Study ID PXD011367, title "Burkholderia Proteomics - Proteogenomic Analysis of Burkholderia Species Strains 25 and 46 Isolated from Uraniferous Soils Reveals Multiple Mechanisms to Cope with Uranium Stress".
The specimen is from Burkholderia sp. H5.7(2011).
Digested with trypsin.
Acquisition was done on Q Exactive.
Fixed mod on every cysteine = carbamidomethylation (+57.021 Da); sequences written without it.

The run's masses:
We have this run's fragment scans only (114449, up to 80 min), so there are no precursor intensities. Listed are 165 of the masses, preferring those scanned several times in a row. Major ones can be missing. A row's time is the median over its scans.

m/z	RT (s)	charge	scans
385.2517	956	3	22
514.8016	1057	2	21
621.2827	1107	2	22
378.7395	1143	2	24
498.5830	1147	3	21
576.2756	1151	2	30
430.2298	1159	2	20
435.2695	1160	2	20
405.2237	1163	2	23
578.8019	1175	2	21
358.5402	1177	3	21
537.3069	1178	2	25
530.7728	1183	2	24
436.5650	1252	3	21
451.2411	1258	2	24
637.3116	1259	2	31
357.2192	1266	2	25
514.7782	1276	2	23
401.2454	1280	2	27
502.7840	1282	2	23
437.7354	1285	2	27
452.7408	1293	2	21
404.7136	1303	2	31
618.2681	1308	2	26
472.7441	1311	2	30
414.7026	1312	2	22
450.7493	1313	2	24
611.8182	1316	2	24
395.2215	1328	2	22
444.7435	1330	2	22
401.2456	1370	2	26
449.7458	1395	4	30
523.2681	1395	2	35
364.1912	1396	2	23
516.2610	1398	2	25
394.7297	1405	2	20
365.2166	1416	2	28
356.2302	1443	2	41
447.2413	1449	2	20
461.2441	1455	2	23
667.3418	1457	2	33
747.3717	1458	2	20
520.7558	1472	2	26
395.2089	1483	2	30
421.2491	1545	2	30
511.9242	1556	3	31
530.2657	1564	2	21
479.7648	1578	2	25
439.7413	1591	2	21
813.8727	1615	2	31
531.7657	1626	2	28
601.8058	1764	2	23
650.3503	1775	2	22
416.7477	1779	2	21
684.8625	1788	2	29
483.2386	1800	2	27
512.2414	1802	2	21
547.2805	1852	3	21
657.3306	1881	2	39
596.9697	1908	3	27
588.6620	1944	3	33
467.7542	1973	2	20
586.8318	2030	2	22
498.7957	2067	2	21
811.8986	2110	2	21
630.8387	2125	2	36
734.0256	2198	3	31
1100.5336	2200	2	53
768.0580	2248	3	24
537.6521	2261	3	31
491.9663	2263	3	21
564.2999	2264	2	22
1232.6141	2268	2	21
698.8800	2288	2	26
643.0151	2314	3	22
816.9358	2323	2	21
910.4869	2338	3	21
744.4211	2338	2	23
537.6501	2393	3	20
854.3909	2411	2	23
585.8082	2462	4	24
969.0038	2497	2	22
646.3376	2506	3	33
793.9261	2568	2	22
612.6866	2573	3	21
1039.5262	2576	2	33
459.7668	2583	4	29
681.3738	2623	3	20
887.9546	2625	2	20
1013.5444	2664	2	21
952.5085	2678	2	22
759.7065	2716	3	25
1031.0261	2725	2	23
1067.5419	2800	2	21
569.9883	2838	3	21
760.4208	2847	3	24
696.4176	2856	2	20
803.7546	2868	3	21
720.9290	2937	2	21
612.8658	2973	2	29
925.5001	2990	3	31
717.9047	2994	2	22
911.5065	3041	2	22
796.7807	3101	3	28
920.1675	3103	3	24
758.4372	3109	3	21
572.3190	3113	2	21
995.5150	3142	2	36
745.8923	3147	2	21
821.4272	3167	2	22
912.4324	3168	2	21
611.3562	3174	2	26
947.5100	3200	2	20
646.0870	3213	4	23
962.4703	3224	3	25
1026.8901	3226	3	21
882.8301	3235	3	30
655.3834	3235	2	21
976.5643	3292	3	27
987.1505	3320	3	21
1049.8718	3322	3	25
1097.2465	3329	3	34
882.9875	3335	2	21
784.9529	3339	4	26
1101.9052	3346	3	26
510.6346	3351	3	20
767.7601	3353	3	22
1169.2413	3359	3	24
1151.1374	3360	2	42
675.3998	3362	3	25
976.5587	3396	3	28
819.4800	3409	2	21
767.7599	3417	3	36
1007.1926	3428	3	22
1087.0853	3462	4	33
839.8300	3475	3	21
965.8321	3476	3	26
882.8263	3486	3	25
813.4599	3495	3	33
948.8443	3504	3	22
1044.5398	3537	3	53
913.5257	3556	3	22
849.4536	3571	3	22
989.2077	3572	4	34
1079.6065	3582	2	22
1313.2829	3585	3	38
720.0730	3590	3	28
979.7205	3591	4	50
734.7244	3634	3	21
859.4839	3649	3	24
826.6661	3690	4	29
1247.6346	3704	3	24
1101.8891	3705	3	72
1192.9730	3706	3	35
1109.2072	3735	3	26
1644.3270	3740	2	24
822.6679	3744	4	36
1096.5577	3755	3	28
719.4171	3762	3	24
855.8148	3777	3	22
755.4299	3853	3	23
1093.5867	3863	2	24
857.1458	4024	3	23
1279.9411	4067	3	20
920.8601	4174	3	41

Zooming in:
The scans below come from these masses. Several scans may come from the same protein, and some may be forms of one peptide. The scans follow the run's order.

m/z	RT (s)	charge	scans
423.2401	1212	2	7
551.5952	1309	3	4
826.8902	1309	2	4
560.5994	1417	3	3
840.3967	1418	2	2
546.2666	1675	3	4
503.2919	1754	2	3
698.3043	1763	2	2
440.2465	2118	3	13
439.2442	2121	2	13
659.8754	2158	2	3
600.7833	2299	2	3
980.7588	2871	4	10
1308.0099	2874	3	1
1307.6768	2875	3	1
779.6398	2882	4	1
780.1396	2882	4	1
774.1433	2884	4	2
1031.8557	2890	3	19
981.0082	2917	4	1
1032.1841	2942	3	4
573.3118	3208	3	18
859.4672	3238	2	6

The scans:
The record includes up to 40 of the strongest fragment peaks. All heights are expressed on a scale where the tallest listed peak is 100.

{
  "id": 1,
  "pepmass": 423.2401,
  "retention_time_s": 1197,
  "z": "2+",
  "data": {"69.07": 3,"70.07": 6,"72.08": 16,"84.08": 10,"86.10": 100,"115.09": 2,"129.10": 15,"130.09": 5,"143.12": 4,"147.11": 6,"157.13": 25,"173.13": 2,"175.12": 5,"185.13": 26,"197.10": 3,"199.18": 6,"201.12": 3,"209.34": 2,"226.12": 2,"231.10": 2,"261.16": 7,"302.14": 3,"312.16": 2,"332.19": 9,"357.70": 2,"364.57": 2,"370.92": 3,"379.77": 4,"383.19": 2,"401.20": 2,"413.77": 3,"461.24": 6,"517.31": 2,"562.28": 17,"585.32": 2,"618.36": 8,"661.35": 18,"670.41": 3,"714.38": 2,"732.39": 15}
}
Interpreted peaks:
147.11,y1 +K
261.16,y2 +N
332.19,y3 +A
461.24,y4 +E
562.28,y5 +T
661.35,y6 +V
732.39,y7 +A
185.13,b2 +IA
129.10,y1-H2O
130.09,y1-NH3
714.38,y7-H2O
157.13,a2
173.13,int(VT-CO)
201.12,int(VT)
231.10,int(TE)
302.14,int(TEA)
401.20,int(AVTE)
72.08,immonium V
84.08,immonium K-NH3
86.10,immonium L/I
Peptide: IAVTEANK (prob. 99%)

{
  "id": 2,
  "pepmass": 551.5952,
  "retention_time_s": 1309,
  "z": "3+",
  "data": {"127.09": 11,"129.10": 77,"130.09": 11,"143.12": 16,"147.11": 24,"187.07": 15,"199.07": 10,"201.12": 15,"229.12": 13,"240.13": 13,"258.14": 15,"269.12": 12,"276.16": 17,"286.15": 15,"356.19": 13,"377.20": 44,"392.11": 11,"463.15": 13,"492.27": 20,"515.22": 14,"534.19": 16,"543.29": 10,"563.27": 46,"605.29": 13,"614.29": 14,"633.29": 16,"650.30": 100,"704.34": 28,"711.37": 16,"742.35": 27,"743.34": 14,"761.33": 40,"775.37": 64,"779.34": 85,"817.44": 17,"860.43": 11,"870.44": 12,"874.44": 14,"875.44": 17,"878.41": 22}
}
Interpreted peaks:
147.11,y1 +K
276.16,y2 +E
377.20,y3 +T
563.27,y5 +GE
650.30,y6 +S
779.34,y7 +E
878.41,y8 +V
633.29,b5
775.37,b7 +AA
874.44,b8 +V
129.10,y1-H2O
130.09,y1-NH3
258.14,y2-H2O
761.33,y7-H2O
711.37,b7-CH4SO
187.07,int(GE)
201.12,int(VE-CO)
229.12,int(VE)
392.11,int(DM(ox)E)
463.15,int(DM(ox)EA)
Peptide: LKDM(ox)EAAVESGETEK (prob. 99%)

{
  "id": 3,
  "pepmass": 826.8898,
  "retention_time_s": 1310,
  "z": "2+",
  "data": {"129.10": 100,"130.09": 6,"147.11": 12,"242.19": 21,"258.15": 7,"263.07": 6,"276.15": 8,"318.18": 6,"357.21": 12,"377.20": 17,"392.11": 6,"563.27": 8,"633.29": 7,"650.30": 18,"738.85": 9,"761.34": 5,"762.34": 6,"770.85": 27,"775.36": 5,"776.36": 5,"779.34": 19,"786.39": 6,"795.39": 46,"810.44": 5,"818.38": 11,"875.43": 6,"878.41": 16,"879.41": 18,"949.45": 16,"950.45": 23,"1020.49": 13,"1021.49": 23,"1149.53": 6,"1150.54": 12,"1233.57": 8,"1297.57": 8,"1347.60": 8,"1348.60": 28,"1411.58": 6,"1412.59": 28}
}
Same neutral mass as scan 2, in a different charge state and at about the same time. The peaks in common include scan 2's b7, y1, y2, y3, y5, y6, y7 and y8.
Interpreted peaks:
147.11,y1 +K
276.15,y2 +E
377.20,y3 +T
563.27,y5 +GE
650.30,y6 +S
779.34,y7 +E
878.41,y8 +V
949.45,y9 +A
1020.49,y10 +A
1149.53,y11 +E
1411.58,y13 +DM(ox)
242.19,b2 +LK
357.21,b3 +D
633.29,b5 +M(ox)E
775.36,b7 +AA
129.10,y1-H2O
130.09,y1-NH3
258.15,y2-H2O
1347.60,y13-CH4SO
810.44,b8-CH4SO
818.38,p-NH3++
392.11,int(DM(ox)E)
879.41,y8 13C
Peptide: LKDM(ox)EAAVESGETEK (prob. 99%)

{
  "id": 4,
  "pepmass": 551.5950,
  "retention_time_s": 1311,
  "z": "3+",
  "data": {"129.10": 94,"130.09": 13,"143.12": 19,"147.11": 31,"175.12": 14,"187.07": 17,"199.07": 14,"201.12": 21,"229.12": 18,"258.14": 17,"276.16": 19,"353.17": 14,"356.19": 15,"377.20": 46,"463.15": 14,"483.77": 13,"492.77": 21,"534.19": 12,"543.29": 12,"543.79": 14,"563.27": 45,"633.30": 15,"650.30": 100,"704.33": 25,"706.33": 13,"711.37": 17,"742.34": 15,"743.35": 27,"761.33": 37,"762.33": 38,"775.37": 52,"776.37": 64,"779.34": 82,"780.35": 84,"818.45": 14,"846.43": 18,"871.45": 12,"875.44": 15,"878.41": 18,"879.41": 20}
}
The same precursor as scan 2 and at about the same time. Shared peaks include scan 2's b7, y1, y2, y3, y5, y6, y7 and y8.
Interpreted peaks:
147.11,y1 +K
276.16,y2 +E
377.20,y3 +T
563.27,y5 +GE
650.30,y6 +S
779.34,y7 +E
878.41,y8 +V
633.30,b5
704.33,b6 +A
775.37,b7 +A
129.10,y1-H2O
130.09,y1-NH3
258.14,y2-H2O
761.33,y7-H2O
711.37,b7-CH4SO
187.07,int(GE)
201.12,int(VE-CO)
229.12,int(VE)
463.15,int(DM(ox)EA)
879.41,y8 13C
Peptide: LKDM(ox)EAAVESGETEK (prob. 99%)

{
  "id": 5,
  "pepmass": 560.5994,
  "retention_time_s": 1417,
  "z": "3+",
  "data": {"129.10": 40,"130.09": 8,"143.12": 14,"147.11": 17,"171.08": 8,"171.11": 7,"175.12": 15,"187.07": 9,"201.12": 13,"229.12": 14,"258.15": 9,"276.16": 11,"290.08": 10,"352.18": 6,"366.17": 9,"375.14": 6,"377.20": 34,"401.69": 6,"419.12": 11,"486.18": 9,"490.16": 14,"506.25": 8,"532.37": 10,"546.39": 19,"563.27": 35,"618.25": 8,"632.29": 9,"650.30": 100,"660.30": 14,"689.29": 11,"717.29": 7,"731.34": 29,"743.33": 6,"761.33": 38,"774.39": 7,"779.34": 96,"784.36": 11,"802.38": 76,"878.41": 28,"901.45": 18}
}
Relative to scan 3, this peptide measures about 27.01 Da heavier. The peaks in common include scan 3's y1, y2, y3, y5, y6, y7 and y8. Moved by the same mass: scan 3's b5 to 660.30, b7 to 802.38.
Interpreted peaks:
147.11,y1 +K
276.16,y2 +E
377.20,y3 +T
506.25,y4 +E
563.27,y5 +G
650.30,y6 +S
779.34,y7 +E
878.41,y8 +V
660.30,b5
731.34,b6 +A
366.17,b6++
802.38,b7 +A
401.69,b7++
901.45,b8 +V
130.09,y1-NH3
258.15,y2-H2O
632.29,y6-H2O
761.33,y7-H2O
784.36,b7-H2O
129.10,a1
774.39,a7
143.12,int(AV-CO)
171.11,int(AV)
187.07,int(GE)
201.12,int(VE-CO)
229.12,int(VE)
Peptide: (carb)-LKDMEAAVESGETEK (prob. 80%)

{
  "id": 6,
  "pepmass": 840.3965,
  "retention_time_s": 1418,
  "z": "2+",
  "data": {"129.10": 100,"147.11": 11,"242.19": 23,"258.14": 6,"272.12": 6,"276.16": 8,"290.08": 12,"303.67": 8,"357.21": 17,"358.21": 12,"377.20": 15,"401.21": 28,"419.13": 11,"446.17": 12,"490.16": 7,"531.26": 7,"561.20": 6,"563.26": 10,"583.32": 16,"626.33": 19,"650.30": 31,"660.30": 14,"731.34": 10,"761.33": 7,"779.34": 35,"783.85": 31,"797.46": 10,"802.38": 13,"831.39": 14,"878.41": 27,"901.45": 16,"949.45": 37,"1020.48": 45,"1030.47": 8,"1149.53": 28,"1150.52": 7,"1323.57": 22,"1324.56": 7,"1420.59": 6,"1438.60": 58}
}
Interpreted peaks: no assignments
Peptide: no peptide assigned

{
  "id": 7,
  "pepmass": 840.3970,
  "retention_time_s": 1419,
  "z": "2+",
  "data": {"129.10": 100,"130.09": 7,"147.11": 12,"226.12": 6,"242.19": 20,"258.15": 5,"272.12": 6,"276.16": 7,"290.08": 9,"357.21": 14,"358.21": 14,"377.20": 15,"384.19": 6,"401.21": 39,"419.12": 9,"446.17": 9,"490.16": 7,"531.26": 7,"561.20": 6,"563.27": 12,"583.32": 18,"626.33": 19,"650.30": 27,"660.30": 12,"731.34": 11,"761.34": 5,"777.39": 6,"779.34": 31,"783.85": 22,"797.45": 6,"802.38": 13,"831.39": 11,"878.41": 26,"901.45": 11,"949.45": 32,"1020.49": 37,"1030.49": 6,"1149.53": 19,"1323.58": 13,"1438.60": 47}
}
Interpreted peaks: no assignments
Peptide: no reliable match

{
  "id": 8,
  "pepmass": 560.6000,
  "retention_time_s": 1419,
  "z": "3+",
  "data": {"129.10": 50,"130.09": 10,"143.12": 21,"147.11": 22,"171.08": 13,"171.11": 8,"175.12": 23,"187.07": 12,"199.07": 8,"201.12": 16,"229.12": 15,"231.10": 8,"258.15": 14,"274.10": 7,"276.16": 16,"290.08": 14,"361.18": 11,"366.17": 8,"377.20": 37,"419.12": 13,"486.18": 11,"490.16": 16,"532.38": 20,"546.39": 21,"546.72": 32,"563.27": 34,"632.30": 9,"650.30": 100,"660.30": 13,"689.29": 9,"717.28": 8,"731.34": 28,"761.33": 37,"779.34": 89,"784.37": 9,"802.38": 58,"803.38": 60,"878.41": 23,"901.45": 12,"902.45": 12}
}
Compared with scan 3, this peptide measures about 27.01 Da heavier. Shared peaks include that scan's y1, y2, y3, y5, y6, y7 and y8. Shifted by that mass: scan 3's b5 to 660.30, b7 to 802.38.
Interpreted peaks:
147.11,y1 +K
276.16,y2 +E
377.20,y3 +T
563.27,y5 +GE
650.30,y6 +S
779.34,y7 +E
878.41,y8 +V
660.30,b5
731.34,b6 +A
366.17,b6++
802.38,b7 +A
901.45,b8 +V
130.09,y1-NH3
258.15,y2-H2O
761.33,y7-H2O
689.29,y13-H2O++
784.37,b7-H2O
129.10,a1
143.12,int(AV-CO)
171.11,int(AV)
187.07,int(GE)
201.12,int(VE-CO)
229.12,int(VE)
231.10,int(ET)
274.10,int(ESG)
803.38,b7 13C
902.45,b8 13C
Peptide: (carb)-LKDMEAAVESGETEK (prob. 75%)

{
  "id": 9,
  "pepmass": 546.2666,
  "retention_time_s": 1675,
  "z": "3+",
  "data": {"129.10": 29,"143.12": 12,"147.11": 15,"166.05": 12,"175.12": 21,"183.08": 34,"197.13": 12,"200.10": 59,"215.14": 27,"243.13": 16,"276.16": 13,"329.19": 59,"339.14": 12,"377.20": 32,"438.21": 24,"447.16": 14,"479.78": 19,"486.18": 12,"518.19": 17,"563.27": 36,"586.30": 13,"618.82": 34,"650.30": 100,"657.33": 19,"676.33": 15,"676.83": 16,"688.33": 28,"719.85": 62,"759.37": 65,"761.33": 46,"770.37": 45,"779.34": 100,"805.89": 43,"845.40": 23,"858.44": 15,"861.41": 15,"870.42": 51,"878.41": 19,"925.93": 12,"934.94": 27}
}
Compared with scan 4, the neutral mass is about 15.99 Da lighter. Shared peaks include that scan's y1, y2, y3, y5, y6, y7 and y8. Shifted by that mass: that scan's b6 to 688.33, b7 to 759.37.
Interpreted peaks:
147.11,y1 +K
276.16,y2 +E
377.20,y3 +T
563.27,y5 +GE
650.30,y6 +S
779.34,y7 +E
878.41,y8 +V
688.33,b6
759.37,b7 +A
858.44,b8 +V
129.10,y1-H2O
761.33,y7-H2O
447.16,int(DMEA)
Peptide: LKDMEAAVESGETEK (prob. 99%)

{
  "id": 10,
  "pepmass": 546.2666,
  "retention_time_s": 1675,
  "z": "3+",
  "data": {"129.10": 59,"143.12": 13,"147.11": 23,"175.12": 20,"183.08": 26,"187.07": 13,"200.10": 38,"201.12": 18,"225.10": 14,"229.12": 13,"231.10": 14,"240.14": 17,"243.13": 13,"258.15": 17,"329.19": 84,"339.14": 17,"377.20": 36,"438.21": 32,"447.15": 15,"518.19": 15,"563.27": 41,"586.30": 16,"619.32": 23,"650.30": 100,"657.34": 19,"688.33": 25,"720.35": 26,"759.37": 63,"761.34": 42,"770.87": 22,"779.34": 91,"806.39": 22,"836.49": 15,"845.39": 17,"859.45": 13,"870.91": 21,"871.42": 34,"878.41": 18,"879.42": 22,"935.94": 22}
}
Same precursor as scan 9 and at about the same time. The peaks in common include that scan's b6, b7, y1, y3, y5, y6, y7 and y8.
Interpreted peaks:
147.11,y1 +K
377.20,y3 +TE
563.27,y5 +GE
650.30,y6 +S
779.34,y7 +E
878.41,y8 +V
688.33,b6
759.37,b7 +A
129.10,y1-H2O
258.15,y2-H2O
761.34,y7-H2O
447.15,int(DMEA)
Peptide: LKDMEAAVESGETEK (prob. 99%)

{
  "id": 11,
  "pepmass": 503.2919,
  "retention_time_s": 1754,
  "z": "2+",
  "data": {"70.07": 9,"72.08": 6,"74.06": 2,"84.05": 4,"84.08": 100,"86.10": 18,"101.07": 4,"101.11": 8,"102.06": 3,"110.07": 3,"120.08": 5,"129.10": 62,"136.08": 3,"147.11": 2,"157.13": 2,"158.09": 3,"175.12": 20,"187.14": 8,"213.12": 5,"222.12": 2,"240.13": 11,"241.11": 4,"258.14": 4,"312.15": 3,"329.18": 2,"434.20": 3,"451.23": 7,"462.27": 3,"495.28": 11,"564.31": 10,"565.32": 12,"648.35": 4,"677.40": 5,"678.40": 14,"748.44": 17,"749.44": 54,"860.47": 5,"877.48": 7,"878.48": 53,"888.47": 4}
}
Interpreted peaks:
175.12,y1 +R
451.23,y3 +FE
564.31,y4 +L
677.40,y5 +L
748.44,y6 +A
877.48,y7 +E
258.14,b2 +KE
329.18,b3 +A
158.09,y1-NH3
434.20,y3-NH3
240.13,b2-H2O
312.15,b3-NH3
213.12,b4-NH3++
101.11,a1
84.05,immonium E-H2O
84.08,immonium K-NH3
86.10,immonium L/I
102.06,immonium E
120.08,immonium F
Peptide: KEALLFER (prob. 99%)

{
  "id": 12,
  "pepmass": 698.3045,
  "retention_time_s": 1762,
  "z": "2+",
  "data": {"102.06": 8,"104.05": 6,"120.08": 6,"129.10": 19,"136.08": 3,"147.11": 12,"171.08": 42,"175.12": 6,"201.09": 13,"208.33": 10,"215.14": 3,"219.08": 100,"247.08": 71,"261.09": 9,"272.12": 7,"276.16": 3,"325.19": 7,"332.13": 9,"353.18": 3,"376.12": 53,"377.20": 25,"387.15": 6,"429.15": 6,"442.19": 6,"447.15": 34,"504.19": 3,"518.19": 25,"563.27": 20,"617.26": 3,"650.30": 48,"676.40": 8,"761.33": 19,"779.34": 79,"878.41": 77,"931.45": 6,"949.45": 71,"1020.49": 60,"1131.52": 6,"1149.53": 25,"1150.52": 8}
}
Compared with scan 9, this peptide measures about 241.18 Da lighter. The peaks in common include scan 9's y1, y2, y3, y5, y6, y7 and y8. Shifted by that mass: scan 9's b6 to 447.15 (b4 here), b7 to 518.19 (b5 here), b8 to 617.26 (b6 here).
Interpreted peaks:
147.11,y1 +K
276.16,y2 +E
377.20,y3 +T
563.27,y5 +GE
650.30,y6 +S
779.34,y7 +E
878.41,y8 +V
949.45,y9 +A
1020.49,y10 +A
1149.53,y11 +E
247.08,b2 +DM
376.12,b3 +E
447.15,b4 +A
518.19,b5 +A
617.26,b6 +V
129.10,y1-H2O
761.33,y7-H2O
931.45,y9-H2O
1131.52,y11-H2O
429.15,b4-H2O
219.08,a2
201.09,int(EA)
261.09,int(ME)
272.12,int(EAA)
332.13,int(MEA)
102.06,immonium E
104.05,immonium M
Peptide: DMEAAVESGETEK (prob. 99%)

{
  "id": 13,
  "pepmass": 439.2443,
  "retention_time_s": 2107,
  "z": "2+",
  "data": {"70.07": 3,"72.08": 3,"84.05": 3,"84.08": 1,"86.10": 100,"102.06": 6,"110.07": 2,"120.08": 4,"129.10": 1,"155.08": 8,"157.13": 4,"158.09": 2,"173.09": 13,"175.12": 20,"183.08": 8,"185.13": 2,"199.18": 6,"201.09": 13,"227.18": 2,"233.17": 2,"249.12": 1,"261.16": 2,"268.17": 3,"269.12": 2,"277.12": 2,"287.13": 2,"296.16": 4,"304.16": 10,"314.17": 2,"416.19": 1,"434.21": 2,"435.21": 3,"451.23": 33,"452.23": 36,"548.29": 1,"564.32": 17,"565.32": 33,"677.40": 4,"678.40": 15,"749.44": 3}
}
Relative to scan 11, this peptide measures about 128.10 Da lighter. The peaks in common include that scan's y1, y3, y4 and y5. Shifted by that mass: scan 11's b3 to 201.09 (b2 here).
Interpreted peaks:
175.12,y1 +R
304.16,y2 +E
451.23,y3 +F
564.32,y4 +L
677.40,y5 +L
201.09,b2 +EA
314.17,b3 +L
158.09,y1-NH3
287.13,y2-NH3
434.21,y3-NH3
183.08,b2-H2O
296.16,b3-H2O
102.06,a1
173.09,a2
157.13,int(AL-CO)
185.13,int(AL)
199.18,int(LL-CO)
227.18,int(LL)
233.17,int(LF-CO)
249.12,int(FE-CO)
261.16,int(LF)
277.12,int(FE)
84.05,immonium E-H2O
86.10,immonium L/I
120.08,immonium F
Peptide: EALLFER (prob. 99%)

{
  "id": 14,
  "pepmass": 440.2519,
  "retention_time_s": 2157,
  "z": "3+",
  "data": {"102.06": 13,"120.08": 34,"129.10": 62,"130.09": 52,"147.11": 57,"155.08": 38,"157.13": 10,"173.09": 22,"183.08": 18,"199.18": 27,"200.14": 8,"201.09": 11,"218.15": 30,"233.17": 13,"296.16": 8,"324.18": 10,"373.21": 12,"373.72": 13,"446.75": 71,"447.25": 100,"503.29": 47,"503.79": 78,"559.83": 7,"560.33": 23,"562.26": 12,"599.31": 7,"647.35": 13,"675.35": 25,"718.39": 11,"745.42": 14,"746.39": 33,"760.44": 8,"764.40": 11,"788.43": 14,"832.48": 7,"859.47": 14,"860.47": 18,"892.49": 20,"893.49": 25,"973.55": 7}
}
Compared with scan 13, the neutral mass is about 441.26 Da heavier. Recurring here: that scan's b2. Moved by the same mass: that scan's y2 to 745.42 (y6 here), y3 to 892.49 (y7 here).
Interpreted peaks:
147.11,y1 +K
218.15,y2 +A
745.42,y6
373.21,y6++
892.49,y7 +F
446.75,y7++
503.29,y8++ +L
559.83,y9++ +L
201.09,b2 +EA
859.47,b7
129.10,y1-H2O
130.09,y1-NH3
200.14,y2-H2O
183.08,b2-H2O
296.16,b3-H2O
102.06,a1
173.09,a2
562.26,int(FERE)
120.08,immonium F
Peptide: EALLFEREIAK (prob. 99%)

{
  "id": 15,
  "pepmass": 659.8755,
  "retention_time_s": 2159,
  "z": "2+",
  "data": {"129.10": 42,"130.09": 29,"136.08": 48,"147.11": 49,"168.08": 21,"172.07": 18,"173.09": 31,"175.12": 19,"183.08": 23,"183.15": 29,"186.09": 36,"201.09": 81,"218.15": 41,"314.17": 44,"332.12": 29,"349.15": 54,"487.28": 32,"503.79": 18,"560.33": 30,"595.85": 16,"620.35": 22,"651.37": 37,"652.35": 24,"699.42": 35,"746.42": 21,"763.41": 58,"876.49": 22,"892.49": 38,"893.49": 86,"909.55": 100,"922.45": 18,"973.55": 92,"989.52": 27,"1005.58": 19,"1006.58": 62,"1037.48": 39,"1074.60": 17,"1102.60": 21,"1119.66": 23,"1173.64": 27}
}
Same neutral mass as scan 14, at another charge and at about the same time. Shared peaks include scan 14's b2, y1, y2 and y7.
Interpreted peaks:
147.11,y1 +K
218.15,y2 +A
892.49,y7
1005.58,y8 +L
201.09,b2 +EA
314.17,b3 +L
129.10,y1-H2O
130.09,y1-NH3
183.08,b2-H2O
173.09,a2
Peptide: EALLFEREIAK (prob. 99%)

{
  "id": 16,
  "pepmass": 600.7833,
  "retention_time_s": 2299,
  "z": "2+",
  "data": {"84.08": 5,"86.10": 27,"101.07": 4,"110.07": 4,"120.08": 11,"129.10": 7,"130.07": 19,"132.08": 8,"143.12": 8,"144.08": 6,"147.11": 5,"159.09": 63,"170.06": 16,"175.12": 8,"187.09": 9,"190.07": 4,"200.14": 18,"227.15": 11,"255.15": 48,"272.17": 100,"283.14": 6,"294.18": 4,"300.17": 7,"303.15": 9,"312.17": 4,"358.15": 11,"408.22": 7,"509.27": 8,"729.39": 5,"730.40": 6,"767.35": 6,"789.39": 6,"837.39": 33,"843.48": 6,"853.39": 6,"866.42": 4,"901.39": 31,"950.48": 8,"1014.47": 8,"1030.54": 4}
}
Interpreted peaks:
147.11,y1 +K
294.18,y2 +F
408.22,y3 +N
509.27,y4 +T
901.39,y8
1014.47,y9 +L
300.17,b2 +WL
129.10,y1-H2O
837.39,y8-CH4SO
950.48,y9-CH4SO
272.17,a2
84.08,immonium K-NH3
86.10,immonium L/I
120.08,immonium F
159.09,immonium W
Peptide: WLGGM(ox)MTNFK (prob. 50%) or WLGGMM(ox)TNFK (prob. 45%)
These differ only in where the modification sits.

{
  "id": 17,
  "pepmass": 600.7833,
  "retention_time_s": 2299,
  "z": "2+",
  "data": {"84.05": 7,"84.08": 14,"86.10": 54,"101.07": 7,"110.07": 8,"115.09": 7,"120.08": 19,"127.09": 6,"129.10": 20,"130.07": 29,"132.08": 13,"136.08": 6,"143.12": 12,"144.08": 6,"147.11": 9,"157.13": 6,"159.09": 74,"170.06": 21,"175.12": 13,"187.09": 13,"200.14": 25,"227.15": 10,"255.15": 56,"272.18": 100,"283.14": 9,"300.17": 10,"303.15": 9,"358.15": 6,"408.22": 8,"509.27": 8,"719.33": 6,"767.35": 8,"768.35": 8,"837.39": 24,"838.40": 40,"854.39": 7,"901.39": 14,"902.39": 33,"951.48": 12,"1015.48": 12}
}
Interpreted peaks:
147.11,y1 +K
408.22,y3 +NF
509.27,y4 +T
901.39,y8
300.17,b2 +WL
129.10,y1-H2O
837.39,y8-CH4SO
272.18,a2
84.08,immonium K-NH3
86.10,immonium L/I
120.08,immonium F
159.09,immonium W
Peptide: WLGGM(ox)MTNFK (prob. 50%) or WLGGMM(ox)TNFK (prob. 40%)
These differ only in where the modification sits.

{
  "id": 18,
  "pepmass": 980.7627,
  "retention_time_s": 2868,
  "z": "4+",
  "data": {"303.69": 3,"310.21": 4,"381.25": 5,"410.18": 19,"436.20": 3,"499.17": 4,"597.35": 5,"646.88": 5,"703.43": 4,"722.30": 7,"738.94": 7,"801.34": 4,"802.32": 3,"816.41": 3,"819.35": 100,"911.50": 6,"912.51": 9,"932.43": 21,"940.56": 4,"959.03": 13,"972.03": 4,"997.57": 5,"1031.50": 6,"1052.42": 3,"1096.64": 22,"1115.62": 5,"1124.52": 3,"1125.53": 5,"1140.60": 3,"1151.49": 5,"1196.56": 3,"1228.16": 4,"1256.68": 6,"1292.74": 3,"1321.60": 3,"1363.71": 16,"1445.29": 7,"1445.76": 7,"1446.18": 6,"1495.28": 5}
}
Interpreted peaks:
436.20,y4
722.30,y7 +GND
819.35,y8 +P
410.18,y8++
932.43,y9 +I
1031.50,y10 +V
940.56,b9
997.57,b10 +G
1096.64,b11 +V
597.35,b12++ +P
646.88,b13++ +V
703.43,b14++ +I
738.94,b15++ +A
1228.16,b24++
1256.68,b25++ +G
1363.71,b27++ +VD
801.34,y8-H2O
802.32,y8-NH3
310.21,int(PVI)
381.25,int(PVIA)
Peptide: IAVTEANKLGVPVIAVVDTNHSPEGVDYVIPGNDDSSK (prob. 90%)

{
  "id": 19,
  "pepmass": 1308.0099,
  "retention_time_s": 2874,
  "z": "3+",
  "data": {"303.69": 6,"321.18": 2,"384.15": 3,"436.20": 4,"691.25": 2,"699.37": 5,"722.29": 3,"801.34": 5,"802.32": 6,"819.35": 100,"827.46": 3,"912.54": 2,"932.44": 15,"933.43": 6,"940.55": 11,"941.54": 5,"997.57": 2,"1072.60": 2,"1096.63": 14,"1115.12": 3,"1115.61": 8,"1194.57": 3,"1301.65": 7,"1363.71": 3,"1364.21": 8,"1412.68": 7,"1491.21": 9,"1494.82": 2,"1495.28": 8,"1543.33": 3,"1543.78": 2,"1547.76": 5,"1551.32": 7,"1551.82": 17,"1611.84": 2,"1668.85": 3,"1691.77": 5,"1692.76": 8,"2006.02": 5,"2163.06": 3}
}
Interpreted peaks:
321.18,y3 +SSK
436.20,y4 +D
722.29,y7 +GND
819.35,y8 +P
932.44,y9 +I
1194.57,y11 +YV
1691.77,y16
1491.21,y29++
1547.76,y30++ +L
1611.84,y31++ +K
1668.85,y32++ +N
699.37,b7
827.46,b8 +K
940.55,b9 +L
997.57,b10 +G
1096.63,b11 +V
1115.61,b22++
1364.21,b27++
1495.28,b29++ +YV
1551.82,b30++ +I
801.34,y8-H2O
802.32,y8-NH3
1543.33,b30-NH3++
1301.65,p-H2O+++
384.15,int(PGND)
1692.76,y16 13C
Peptide: IAVTEANKLGVPVIAVVDTN(deam)HSPEGVDYVIPGNDDSSK with an M+1 precursor (prob. 90%)

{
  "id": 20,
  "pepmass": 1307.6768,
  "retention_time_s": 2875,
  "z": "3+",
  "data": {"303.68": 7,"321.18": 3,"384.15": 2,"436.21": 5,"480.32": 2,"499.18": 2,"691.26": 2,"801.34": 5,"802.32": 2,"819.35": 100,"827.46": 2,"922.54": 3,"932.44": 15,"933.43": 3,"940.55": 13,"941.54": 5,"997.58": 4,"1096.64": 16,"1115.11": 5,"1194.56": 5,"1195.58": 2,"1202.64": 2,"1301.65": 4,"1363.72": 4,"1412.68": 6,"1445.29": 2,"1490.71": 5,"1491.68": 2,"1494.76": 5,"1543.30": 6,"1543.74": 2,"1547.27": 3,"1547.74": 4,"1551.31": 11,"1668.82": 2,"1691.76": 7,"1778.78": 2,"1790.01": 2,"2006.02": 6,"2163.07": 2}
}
Interpreted peaks:
321.18,y3 +SSK
436.21,y4 +D
819.35,y8
932.44,y9 +I
1194.56,y11 +YV
1691.76,y16
1778.78,y17 +S
1412.68,y27++
1490.71,y29++ +GV
1547.27,y30++ +L
827.46,b8
940.55,b9 +L
997.58,b10 +G
1096.64,b11 +V
1790.01,b18
1115.11,b22++
1363.72,b27++
1494.76,b29++ +YV
1551.31,b30++ +I
801.34,y8-H2O
802.32,y8-NH3
922.54,b9-H2O
1301.65,p-NH3+++
384.15,int(PGND)
480.32,int(PVIAV)
Peptide: IAVTEANKLGVPVIAVVDTNHSPEGVDYVIPGNDDSSK with an M+1 precursor (prob. 90%)

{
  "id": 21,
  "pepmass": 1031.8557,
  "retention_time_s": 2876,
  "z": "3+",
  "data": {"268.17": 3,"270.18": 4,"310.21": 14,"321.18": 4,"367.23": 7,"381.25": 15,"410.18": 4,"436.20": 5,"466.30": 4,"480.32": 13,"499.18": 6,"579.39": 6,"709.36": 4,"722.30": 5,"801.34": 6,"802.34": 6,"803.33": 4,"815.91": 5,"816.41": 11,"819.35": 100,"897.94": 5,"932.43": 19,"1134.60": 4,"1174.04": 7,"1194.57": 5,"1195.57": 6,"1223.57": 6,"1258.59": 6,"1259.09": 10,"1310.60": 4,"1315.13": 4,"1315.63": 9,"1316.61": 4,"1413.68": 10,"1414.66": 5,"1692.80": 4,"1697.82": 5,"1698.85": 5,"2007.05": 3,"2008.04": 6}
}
Compared with scan 18, the neutral mass is about 826.48 Da lighter. Recurring here: that scan's y4, y7, y8, y8++ and y9.
Interpreted peaks:
321.18,y3 +SSK
436.20,y4 +D
722.30,y7 +GND
819.35,y8 +P
410.18,y8++
932.43,y9 +I
1194.57,y11 +YV
270.18,b3 +LGV
367.23,b4 +P
466.30,b5 +V
579.39,b6 +I
801.34,y8-H2O
268.17,int(IPG)
310.21,int(PVI)
381.25,int(PVIA)
480.32,int(PVIAV)
499.18,int(PGNDD)
802.34,y8-H2O 13C
1195.57,y11 13C
Peptide: LGVPVIAVVDTNHSPEGVDYVIPGNDDSSK (prob. 90%)

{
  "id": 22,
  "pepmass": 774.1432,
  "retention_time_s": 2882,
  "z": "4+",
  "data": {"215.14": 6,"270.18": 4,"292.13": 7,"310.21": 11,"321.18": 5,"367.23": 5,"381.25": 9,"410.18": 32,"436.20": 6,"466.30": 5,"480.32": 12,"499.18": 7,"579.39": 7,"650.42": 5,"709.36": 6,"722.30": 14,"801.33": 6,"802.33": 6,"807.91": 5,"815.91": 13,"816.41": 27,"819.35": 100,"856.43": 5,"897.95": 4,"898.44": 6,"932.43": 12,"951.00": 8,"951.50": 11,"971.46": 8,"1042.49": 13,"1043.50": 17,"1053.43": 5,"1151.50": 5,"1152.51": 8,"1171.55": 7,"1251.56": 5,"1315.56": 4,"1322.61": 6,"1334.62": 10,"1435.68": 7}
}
The same neutral mass as scan 21, in a different charge state and at about the same time. Recurring here: that scan's b5, b6, y3, y4, y7, y8, y8++ and y9.
Interpreted peaks:
321.18,y3 +SSK
436.20,y4 +D
722.30,y7 +GND
819.35,y8 +P
410.18,y8++
932.43,y9 +I
270.18,b3 +LGV
367.23,b4 +P
466.30,b5 +V
579.39,b6 +I
650.42,b7 +A
801.33,y8-H2O
310.21,int(PVI)
381.25,int(PVIA)
480.32,int(PVIAV)
499.18,int(PGNDD)
802.33,y8-H2O 13C
Peptide: LGVPVIAVVDTNHSPEGVDYVIPGNDDSSK (prob. 90%)

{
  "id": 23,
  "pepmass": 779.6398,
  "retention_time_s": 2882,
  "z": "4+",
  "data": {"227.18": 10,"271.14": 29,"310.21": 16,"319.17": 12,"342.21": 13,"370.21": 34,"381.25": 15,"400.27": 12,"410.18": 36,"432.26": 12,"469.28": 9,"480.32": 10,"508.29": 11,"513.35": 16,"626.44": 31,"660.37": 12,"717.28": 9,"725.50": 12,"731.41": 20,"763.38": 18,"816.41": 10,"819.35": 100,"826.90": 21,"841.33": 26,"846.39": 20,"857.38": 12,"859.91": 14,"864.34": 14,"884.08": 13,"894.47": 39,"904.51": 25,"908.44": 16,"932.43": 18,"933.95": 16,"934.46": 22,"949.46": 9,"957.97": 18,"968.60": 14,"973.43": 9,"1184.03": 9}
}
Interpreted peaks:
819.35,y8
410.18,y8++
932.43,y9 +I
857.38,y16++
1184.03,y22++
846.39,y24+++ +AV
884.08,y25+++ +I
949.46,y27+++ +PV
310.21,int(PVI)
381.25,int(PVIA)
480.32,int(PVIAV)
Peptide: LGVPVIAVVDTNHSPEGVDYVIPGNDDSSK + a sodium ion in place of a proton (+21.982 Da) (site open) (prob. 40%)

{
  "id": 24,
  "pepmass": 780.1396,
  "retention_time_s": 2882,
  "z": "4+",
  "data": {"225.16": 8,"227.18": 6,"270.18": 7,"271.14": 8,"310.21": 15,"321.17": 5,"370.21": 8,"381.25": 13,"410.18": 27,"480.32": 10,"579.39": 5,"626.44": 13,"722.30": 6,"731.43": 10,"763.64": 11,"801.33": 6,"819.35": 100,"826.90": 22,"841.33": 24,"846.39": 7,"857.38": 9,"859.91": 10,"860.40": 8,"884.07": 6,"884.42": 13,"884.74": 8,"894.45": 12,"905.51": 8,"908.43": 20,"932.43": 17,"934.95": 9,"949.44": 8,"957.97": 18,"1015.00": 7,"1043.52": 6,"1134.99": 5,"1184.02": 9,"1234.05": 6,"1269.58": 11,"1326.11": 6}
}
Interpreted peaks:
321.17,y3 +SSK
722.30,y7
819.35,y8 +P
410.18,y8++
932.43,y9 +I
846.39,y16++
884.74,y25+++
270.18,b3 +LGV
579.39,b6 +PVI
826.90,b16++
801.33,y8-H2O
949.44,y18-H2O++
310.21,int(PVI)
381.25,int(PVIA)
480.32,int(PVIAV)
Peptide: LGVPVIAVVDTNHSPEGVDYVIPGNDDSSK plus an aluminium ion in place of three protons (+23.958 Da), site not determined (prob. 40%)

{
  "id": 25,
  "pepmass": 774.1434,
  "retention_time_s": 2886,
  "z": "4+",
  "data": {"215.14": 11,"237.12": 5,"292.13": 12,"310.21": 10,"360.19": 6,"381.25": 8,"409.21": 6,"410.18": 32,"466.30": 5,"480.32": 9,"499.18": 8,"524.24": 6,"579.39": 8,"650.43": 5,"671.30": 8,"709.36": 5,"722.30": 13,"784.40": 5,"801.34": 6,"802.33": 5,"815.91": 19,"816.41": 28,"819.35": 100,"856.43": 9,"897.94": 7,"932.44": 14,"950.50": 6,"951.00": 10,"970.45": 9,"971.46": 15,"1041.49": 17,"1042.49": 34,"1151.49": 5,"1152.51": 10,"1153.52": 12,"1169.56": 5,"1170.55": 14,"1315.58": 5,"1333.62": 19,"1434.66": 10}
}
The same neutral mass as scan 21, in a different charge state and at about the same time. Shared peaks include scan 21's b5, b6, y7, y8, y8++ and y9.
Interpreted peaks:
722.30,y7
819.35,y8 +P
410.18,y8++
932.44,y9 +I
466.30,b5
579.39,b6 +I
650.43,b7 +A
950.50,b19++
801.34,y8-H2O
802.33,y8-NH3
310.21,int(PVI)
381.25,int(PVIA)
480.32,int(PVIAV)
499.18,int(PGNDD)
951.00,b19++ 13C
Peptide: LGVPVIAVVDTNHSPEGVDYVIPGNDDSSK (prob. 60%)
Probable co-eluting peptide: ITYQADALFDFDK, 2+, precursor 773.88. Ions: b2 215.14, y3 409.21, y4 524.24, y5 671.30, y8 970.45, y9 1041.49, y10 1169.56

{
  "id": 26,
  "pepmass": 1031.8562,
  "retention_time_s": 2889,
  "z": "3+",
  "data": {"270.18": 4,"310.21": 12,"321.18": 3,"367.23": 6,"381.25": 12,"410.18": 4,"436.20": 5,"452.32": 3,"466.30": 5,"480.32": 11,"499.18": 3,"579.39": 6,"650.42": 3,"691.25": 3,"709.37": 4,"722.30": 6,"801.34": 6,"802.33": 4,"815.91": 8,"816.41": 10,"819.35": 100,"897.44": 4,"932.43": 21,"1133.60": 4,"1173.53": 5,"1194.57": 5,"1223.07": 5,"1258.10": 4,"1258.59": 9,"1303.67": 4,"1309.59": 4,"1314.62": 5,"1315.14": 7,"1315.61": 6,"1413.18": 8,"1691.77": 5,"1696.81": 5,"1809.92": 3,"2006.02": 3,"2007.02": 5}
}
Same precursor as scan 21 and at about the same time. Recurring here: that scan's b6, y3, y4, y7, y8, y8++, y9 and y11.
Interpreted peaks:
321.18,y3 +SSK
436.20,y4 +D
722.30,y7 +GND
819.35,y8 +P
410.18,y8++
932.43,y9 +I
1194.57,y11 +YV
1309.59,y12 +D
1691.77,y16
270.18,b3 +LGV
367.23,b4 +P
466.30,b5 +V
579.39,b6 +I
650.42,b7 +A
801.34,y8-H2O
802.33,y8-NH3
310.21,int(PVI)
381.25,int(PVIA)
480.32,int(PVIAV)
499.18,int(PGNDD)
Peptide: LGVPVIAVVDTNHSPEGVDYVIPGNDDSSK (prob. 90%)

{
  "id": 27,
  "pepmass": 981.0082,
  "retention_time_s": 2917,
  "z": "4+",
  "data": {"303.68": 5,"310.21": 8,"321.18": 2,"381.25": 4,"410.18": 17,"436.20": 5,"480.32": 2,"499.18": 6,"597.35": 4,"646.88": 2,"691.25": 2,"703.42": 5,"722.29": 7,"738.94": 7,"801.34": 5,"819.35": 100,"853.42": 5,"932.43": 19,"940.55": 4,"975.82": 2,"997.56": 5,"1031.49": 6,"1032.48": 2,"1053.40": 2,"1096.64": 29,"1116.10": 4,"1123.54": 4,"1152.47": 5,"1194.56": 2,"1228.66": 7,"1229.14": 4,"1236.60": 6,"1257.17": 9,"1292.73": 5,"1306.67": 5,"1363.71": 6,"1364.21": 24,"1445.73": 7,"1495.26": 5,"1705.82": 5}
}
Relative to scan 18, this peptide measures about 0.98 Da heavier. Shared peaks include scan 18's b14++, b15++, y4, y7, y8, y8++, y9 and y10. Moved by the same mass, divided by the ion's charge: that scan's b24++ to 1228.66, b25++ to 1257.17, b27++ to 1364.21.
Interpreted peaks:
321.18,y3 +SSK
436.20,y4 +D
722.29,y7 +GND
819.35,y8 +P
410.18,y8++
932.43,y9 +I
1031.49,y10 +V
1194.56,y11 +Y
940.55,b9
997.56,b10 +G
1096.64,b11 +V
597.35,b12++ +P
646.88,b13++ +V
703.42,b14++ +I
738.94,b15++ +A
1228.66,b24++
1257.17,b25++ +G
1364.21,b27++ +VD
1445.73,b28++ +Y
1495.26,b29++ +V
801.34,y8-H2O
310.21,int(PVI)
381.25,int(PVIA)
499.18,int(PGNDD)
Peptide: IAVTEANKLGVPVIAVVDTN(deam)HSPEGVDYVIPGNDDSSK (prob. 70%) or IAVTEANKLGVPVIAVVDTNHSPEGVDYVIPGNDDSSK with an M+1 precursor (prob. 5%)
Deamidation and a 13C precursor both add about 1 Da.

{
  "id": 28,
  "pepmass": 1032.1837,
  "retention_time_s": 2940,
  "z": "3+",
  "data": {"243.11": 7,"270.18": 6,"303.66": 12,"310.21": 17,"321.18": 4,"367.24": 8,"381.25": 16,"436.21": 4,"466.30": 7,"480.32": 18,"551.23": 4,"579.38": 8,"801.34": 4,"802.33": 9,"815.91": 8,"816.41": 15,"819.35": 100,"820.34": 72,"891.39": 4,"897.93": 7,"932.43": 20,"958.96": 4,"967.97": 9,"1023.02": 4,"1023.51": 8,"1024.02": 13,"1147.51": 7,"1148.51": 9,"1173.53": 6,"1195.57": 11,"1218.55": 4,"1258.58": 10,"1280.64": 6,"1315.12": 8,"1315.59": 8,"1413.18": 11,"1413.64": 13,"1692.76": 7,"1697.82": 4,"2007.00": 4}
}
Interpreted peaks:
321.18,y3 +SSK
436.21,y4 +D
551.23,y5 +D
819.35,y8 +PGN
932.43,y9 +I
1173.53,y22++
1258.58,y24++ +AV
1315.12,y25++ +I
1413.18,y27++ +PV
270.18,b3 +LGV
367.24,b4 +P
466.30,b5 +V
579.38,b6 +I
801.34,y8-H2O
802.33,y8-NH3
1023.51,b20-H2O++
1024.02,b20-NH3++
310.21,int(PVI)
381.25,int(PVIA)
480.32,int(PVIAV)
Peptide: LGVPVIAVVDTN(deam)HSPEGVDYVIPGNDDSSK (prob. 35%)

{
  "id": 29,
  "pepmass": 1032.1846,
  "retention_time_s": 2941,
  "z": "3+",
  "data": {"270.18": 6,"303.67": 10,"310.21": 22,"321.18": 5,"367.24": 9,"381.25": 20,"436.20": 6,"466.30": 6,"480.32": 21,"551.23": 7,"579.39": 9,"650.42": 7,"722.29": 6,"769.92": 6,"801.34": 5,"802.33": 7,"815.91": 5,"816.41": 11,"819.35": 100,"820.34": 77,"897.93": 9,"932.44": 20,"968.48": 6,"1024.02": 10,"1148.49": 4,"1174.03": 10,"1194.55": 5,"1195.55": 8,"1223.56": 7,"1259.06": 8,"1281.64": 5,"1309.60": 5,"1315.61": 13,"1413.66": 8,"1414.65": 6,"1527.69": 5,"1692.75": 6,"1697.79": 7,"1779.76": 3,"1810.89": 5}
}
Interpreted peaks:
321.18,y3 +SSK
436.20,y4 +D
551.23,y5 +D
722.29,y7 +GN
819.35,y8 +P
932.44,y9 +I
1194.55,y11 +YV
1309.60,y12 +D
270.18,b3 +LGV
367.24,b4 +P
466.30,b5 +V
579.39,b6 +I
650.42,b7 +A
801.34,y8-H2O
802.33,y8-NH3
310.21,int(PVI)
381.25,int(PVIA)
480.32,int(PVIAV)
1195.55,y11 13C
Peptide: LGVPVIAVVDTNHSPEGVDYVIPGNDDSSK with an M+1 precursor (prob. 45%) or LGVPVIAVVDTN(deam)HSPEGVDYVIPGNDDSSK (prob. 30%)

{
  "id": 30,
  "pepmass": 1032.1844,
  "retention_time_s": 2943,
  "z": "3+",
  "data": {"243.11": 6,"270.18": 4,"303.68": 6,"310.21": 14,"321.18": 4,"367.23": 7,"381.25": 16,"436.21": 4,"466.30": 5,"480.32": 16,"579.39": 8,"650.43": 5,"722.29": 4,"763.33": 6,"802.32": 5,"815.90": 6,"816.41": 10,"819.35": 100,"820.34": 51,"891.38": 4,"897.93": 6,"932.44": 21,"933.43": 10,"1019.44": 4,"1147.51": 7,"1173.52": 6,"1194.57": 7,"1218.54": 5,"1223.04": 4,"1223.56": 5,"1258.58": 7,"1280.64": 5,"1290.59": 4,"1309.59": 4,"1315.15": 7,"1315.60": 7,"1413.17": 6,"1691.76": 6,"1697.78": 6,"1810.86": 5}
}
Compared with scan 26, this peptide measures about 0.98 Da heavier. Recurring here: scan 26's y3, y4, y7, y8, y9, y11, y12 and y16.
Interpreted peaks:
321.18,y3 +SSK
436.21,y4 +D
722.29,y7 +GND
819.35,y8 +P
932.44,y9 +I
1194.57,y11 +YV
1309.59,y12 +D
1691.76,y16
1173.52,y22++
1223.04,y23++ +V
1258.58,y24++ +A
1413.17,y27++ +PVI
270.18,b3 +LGV
367.23,b4 +P
466.30,b5 +V
579.39,b6 +I
650.43,b7 +A
802.32,y8-NH3
310.21,int(PVI)
381.25,int(PVIA)
480.32,int(PVIAV)
Peptide: LGVPVIAVVDTN(deam)HSPEGVDYVIPGNDDSSK (prob. 80%)

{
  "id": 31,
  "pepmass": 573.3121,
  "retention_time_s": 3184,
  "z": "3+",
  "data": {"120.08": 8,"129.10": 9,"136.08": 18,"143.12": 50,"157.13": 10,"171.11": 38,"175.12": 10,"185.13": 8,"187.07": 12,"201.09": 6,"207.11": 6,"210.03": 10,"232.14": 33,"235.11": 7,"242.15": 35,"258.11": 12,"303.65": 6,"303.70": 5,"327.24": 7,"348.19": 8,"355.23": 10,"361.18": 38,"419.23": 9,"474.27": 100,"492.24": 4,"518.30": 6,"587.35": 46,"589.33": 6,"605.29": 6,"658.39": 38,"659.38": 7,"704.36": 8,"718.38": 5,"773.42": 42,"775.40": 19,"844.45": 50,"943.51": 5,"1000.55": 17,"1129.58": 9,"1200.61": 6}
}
Interpreted peaks:
175.12,y1 +R
232.14,y2 +G
361.18,y3 +E
474.27,y4 +L
587.35,y5 +I
658.39,y6 +A
773.42,y7 +D
844.45,y8 +A
943.51,y9 +V
1000.55,y10 +G
1129.58,y11 +E
1200.61,y12 +A
171.11,b2 +AV
242.15,b3 +A
355.23,b4 +L
518.30,b5 +Y
589.33,b6 +A
718.38,b7 +E
775.40,b8 +G
143.12,a2
327.24,a4
157.13,int(AL-CO)
185.13,int(AL)
187.07,int(EG)
201.09,int(AE)
207.11,int(YA-CO)
235.11,int(YA)
258.11,int(AEG)
348.19,int(ALY)
419.23,int(ALYA)
136.08,immonium Y
Peptide: AVALYAEGVADAILEGR (prob. 99%)

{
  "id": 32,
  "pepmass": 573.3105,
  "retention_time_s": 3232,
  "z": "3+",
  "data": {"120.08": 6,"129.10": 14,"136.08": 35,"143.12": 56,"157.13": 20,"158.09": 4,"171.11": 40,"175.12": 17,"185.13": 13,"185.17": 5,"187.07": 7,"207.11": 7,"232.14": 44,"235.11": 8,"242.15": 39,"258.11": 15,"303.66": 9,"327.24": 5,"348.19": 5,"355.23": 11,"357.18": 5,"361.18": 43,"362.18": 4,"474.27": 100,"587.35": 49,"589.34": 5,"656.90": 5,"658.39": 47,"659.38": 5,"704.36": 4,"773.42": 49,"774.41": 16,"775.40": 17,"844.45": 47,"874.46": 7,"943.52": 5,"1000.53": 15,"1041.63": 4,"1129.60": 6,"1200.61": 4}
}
The same precursor as scan 31. Recurring here: scan 31's y3, y4, y5, y6, y7, y8, y9 and y11.
Interpreted peaks:
175.12,y1 +R
232.14,y2 +G
361.18,y3 +E
474.27,y4 +L
587.35,y5 +I
658.39,y6 +A
773.42,y7 +D
844.45,y8 +A
943.52,y9 +V
1129.60,y11 +EG
774.41,y15++
171.11,b2 +AV
242.15,b3 +A
355.23,b4 +L
589.34,b6 +YA
775.40,b8 +EG
874.46,b9 +V
158.09,y1-NH3
143.12,a2
327.24,a4
157.13,int(AL-CO)
185.13,int(AL)
187.07,int(EG)
207.11,int(YA-CO)
235.11,int(YA)
258.11,int(AEG)
348.19,int(ALY)
357.18,int(AEGV)
136.08,immonium Y
Peptide: AVALYAEGVADAILEGR (prob. 99%)

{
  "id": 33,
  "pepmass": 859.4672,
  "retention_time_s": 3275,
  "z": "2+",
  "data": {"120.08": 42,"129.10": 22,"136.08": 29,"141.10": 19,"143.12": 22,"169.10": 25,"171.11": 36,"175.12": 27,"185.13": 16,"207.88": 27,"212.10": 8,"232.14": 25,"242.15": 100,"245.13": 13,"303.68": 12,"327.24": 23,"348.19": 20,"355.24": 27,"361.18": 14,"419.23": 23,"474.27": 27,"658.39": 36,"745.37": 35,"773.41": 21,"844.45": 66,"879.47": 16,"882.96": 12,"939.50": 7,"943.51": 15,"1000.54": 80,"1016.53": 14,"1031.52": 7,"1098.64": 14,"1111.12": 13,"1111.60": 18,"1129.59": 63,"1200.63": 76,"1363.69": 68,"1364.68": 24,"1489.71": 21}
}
The same neutral mass as scan 31, in a different charge state, but 2 min later. Recurring here: that scan's y4, y6, y7, y8, y9, y10, y11 and y12.
Interpreted peaks:
175.12,y1 +R
232.14,y2 +G
361.18,y3 +E
474.27,y4 +L
658.39,y6 +AI
773.41,y7 +D
844.45,y8 +A
943.51,y9 +V
1000.54,y10 +G
1129.59,y11 +E
1200.63,y12 +A
1363.69,y13 +Y
171.11,b2 +AV
242.15,b3 +A
355.24,b4 +L
143.12,a2
327.24,a4
185.13,int(AL)
348.19,int(ALY)
419.23,int(ALYA)
136.08,immonium Y
Peptide: AVALYAEGVADAILEGR (prob. 99%)

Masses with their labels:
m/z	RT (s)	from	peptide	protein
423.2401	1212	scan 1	IAVTEANK	rpsB
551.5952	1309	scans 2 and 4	LKDM(ox)EAAVESGETEK	rpsB
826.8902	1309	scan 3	LKDM(ox)EAAVESGETEK	rpsB
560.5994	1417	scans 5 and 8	(carb)-LKDMEAAVESGETEK (uncertain)	rpsB, if the peptide is right
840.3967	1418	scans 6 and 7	unknown	-
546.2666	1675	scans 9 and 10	LKDMEAAVESGETEK	rpsB
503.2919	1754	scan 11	KEALLFER	rpsB
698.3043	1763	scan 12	DMEAAVESGETEK	rpsB
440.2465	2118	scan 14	EALLFEREIAK	rpsB
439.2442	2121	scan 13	EALLFER	rpsB
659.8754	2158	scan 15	EALLFEREIAK	rpsB
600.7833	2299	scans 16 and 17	WLGGM(ox)MTNFK (site uncertain)	rpsB
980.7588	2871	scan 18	IAVTEANKLGVPVIAVVDTNHSPEGVDYVIPGNDDSSK	rpsB
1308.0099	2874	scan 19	IAVTEANKLGVPVIAVVDTN(deam)HSPEGVDYVIPGNDDSSK with an M+1 precursor	rpsB
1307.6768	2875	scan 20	IAVTEANKLGVPVIAVVDTNHSPEGVDYVIPGNDDSSK with an M+1 precursor	rpsB
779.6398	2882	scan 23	LGVPVIAVVDTNHSPEGVDYVIPGNDDSSK and a sodium ion in place of a proton (+21.982 Da), position not fixed by the fragments (only a guess)	rpsB, if the peptide is right
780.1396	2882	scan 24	LGVPVIAVVDTNHSPEGVDYVIPGNDDSSK, carrying an aluminium ion in place of three protons (+23.958 Da) at an undetermined site (only a guess)	rpsB, if the peptide is right
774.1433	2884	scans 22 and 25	LGVPVIAVVDTNHSPEGVDYVIPGNDDSSK	rpsB
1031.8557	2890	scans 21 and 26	LGVPVIAVVDTNHSPEGVDYVIPGNDDSSK	rpsB
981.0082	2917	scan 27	IAVTEANKLGVPVIAVVDTN(deam)HSPEGVDYVIPGNDDSSK (uncertain)	rpsB, if the peptide is right
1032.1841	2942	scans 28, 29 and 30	LGVPVIAVVDTN(deam)HSPEGVDYVIPGNDDSSK (uncertain)	rpsB, if the peptide is right
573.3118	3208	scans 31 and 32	AVALYAEGVADAILEGR	rpsB
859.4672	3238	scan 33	AVALYAEGVADAILEGR	rpsB

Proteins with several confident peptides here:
- Scans 1, 2, 3, 4, 9, 10, 11, 12, 13, 14, 15, 16, 17, 18, 19, 20, 21, 22, 26, 31, 32 and 33: 10 peptides of Small ribosomal subunit protein uS2 (rpsB, A0A0A5M4J9, Burkholderia cepacia). These scans cover residues 95-104, 113-127, 131-142 and 170-224 of its 246 residues. Scans 5, 8, 23, 24, 25, 27, 28, 29 and 30 may belong here too.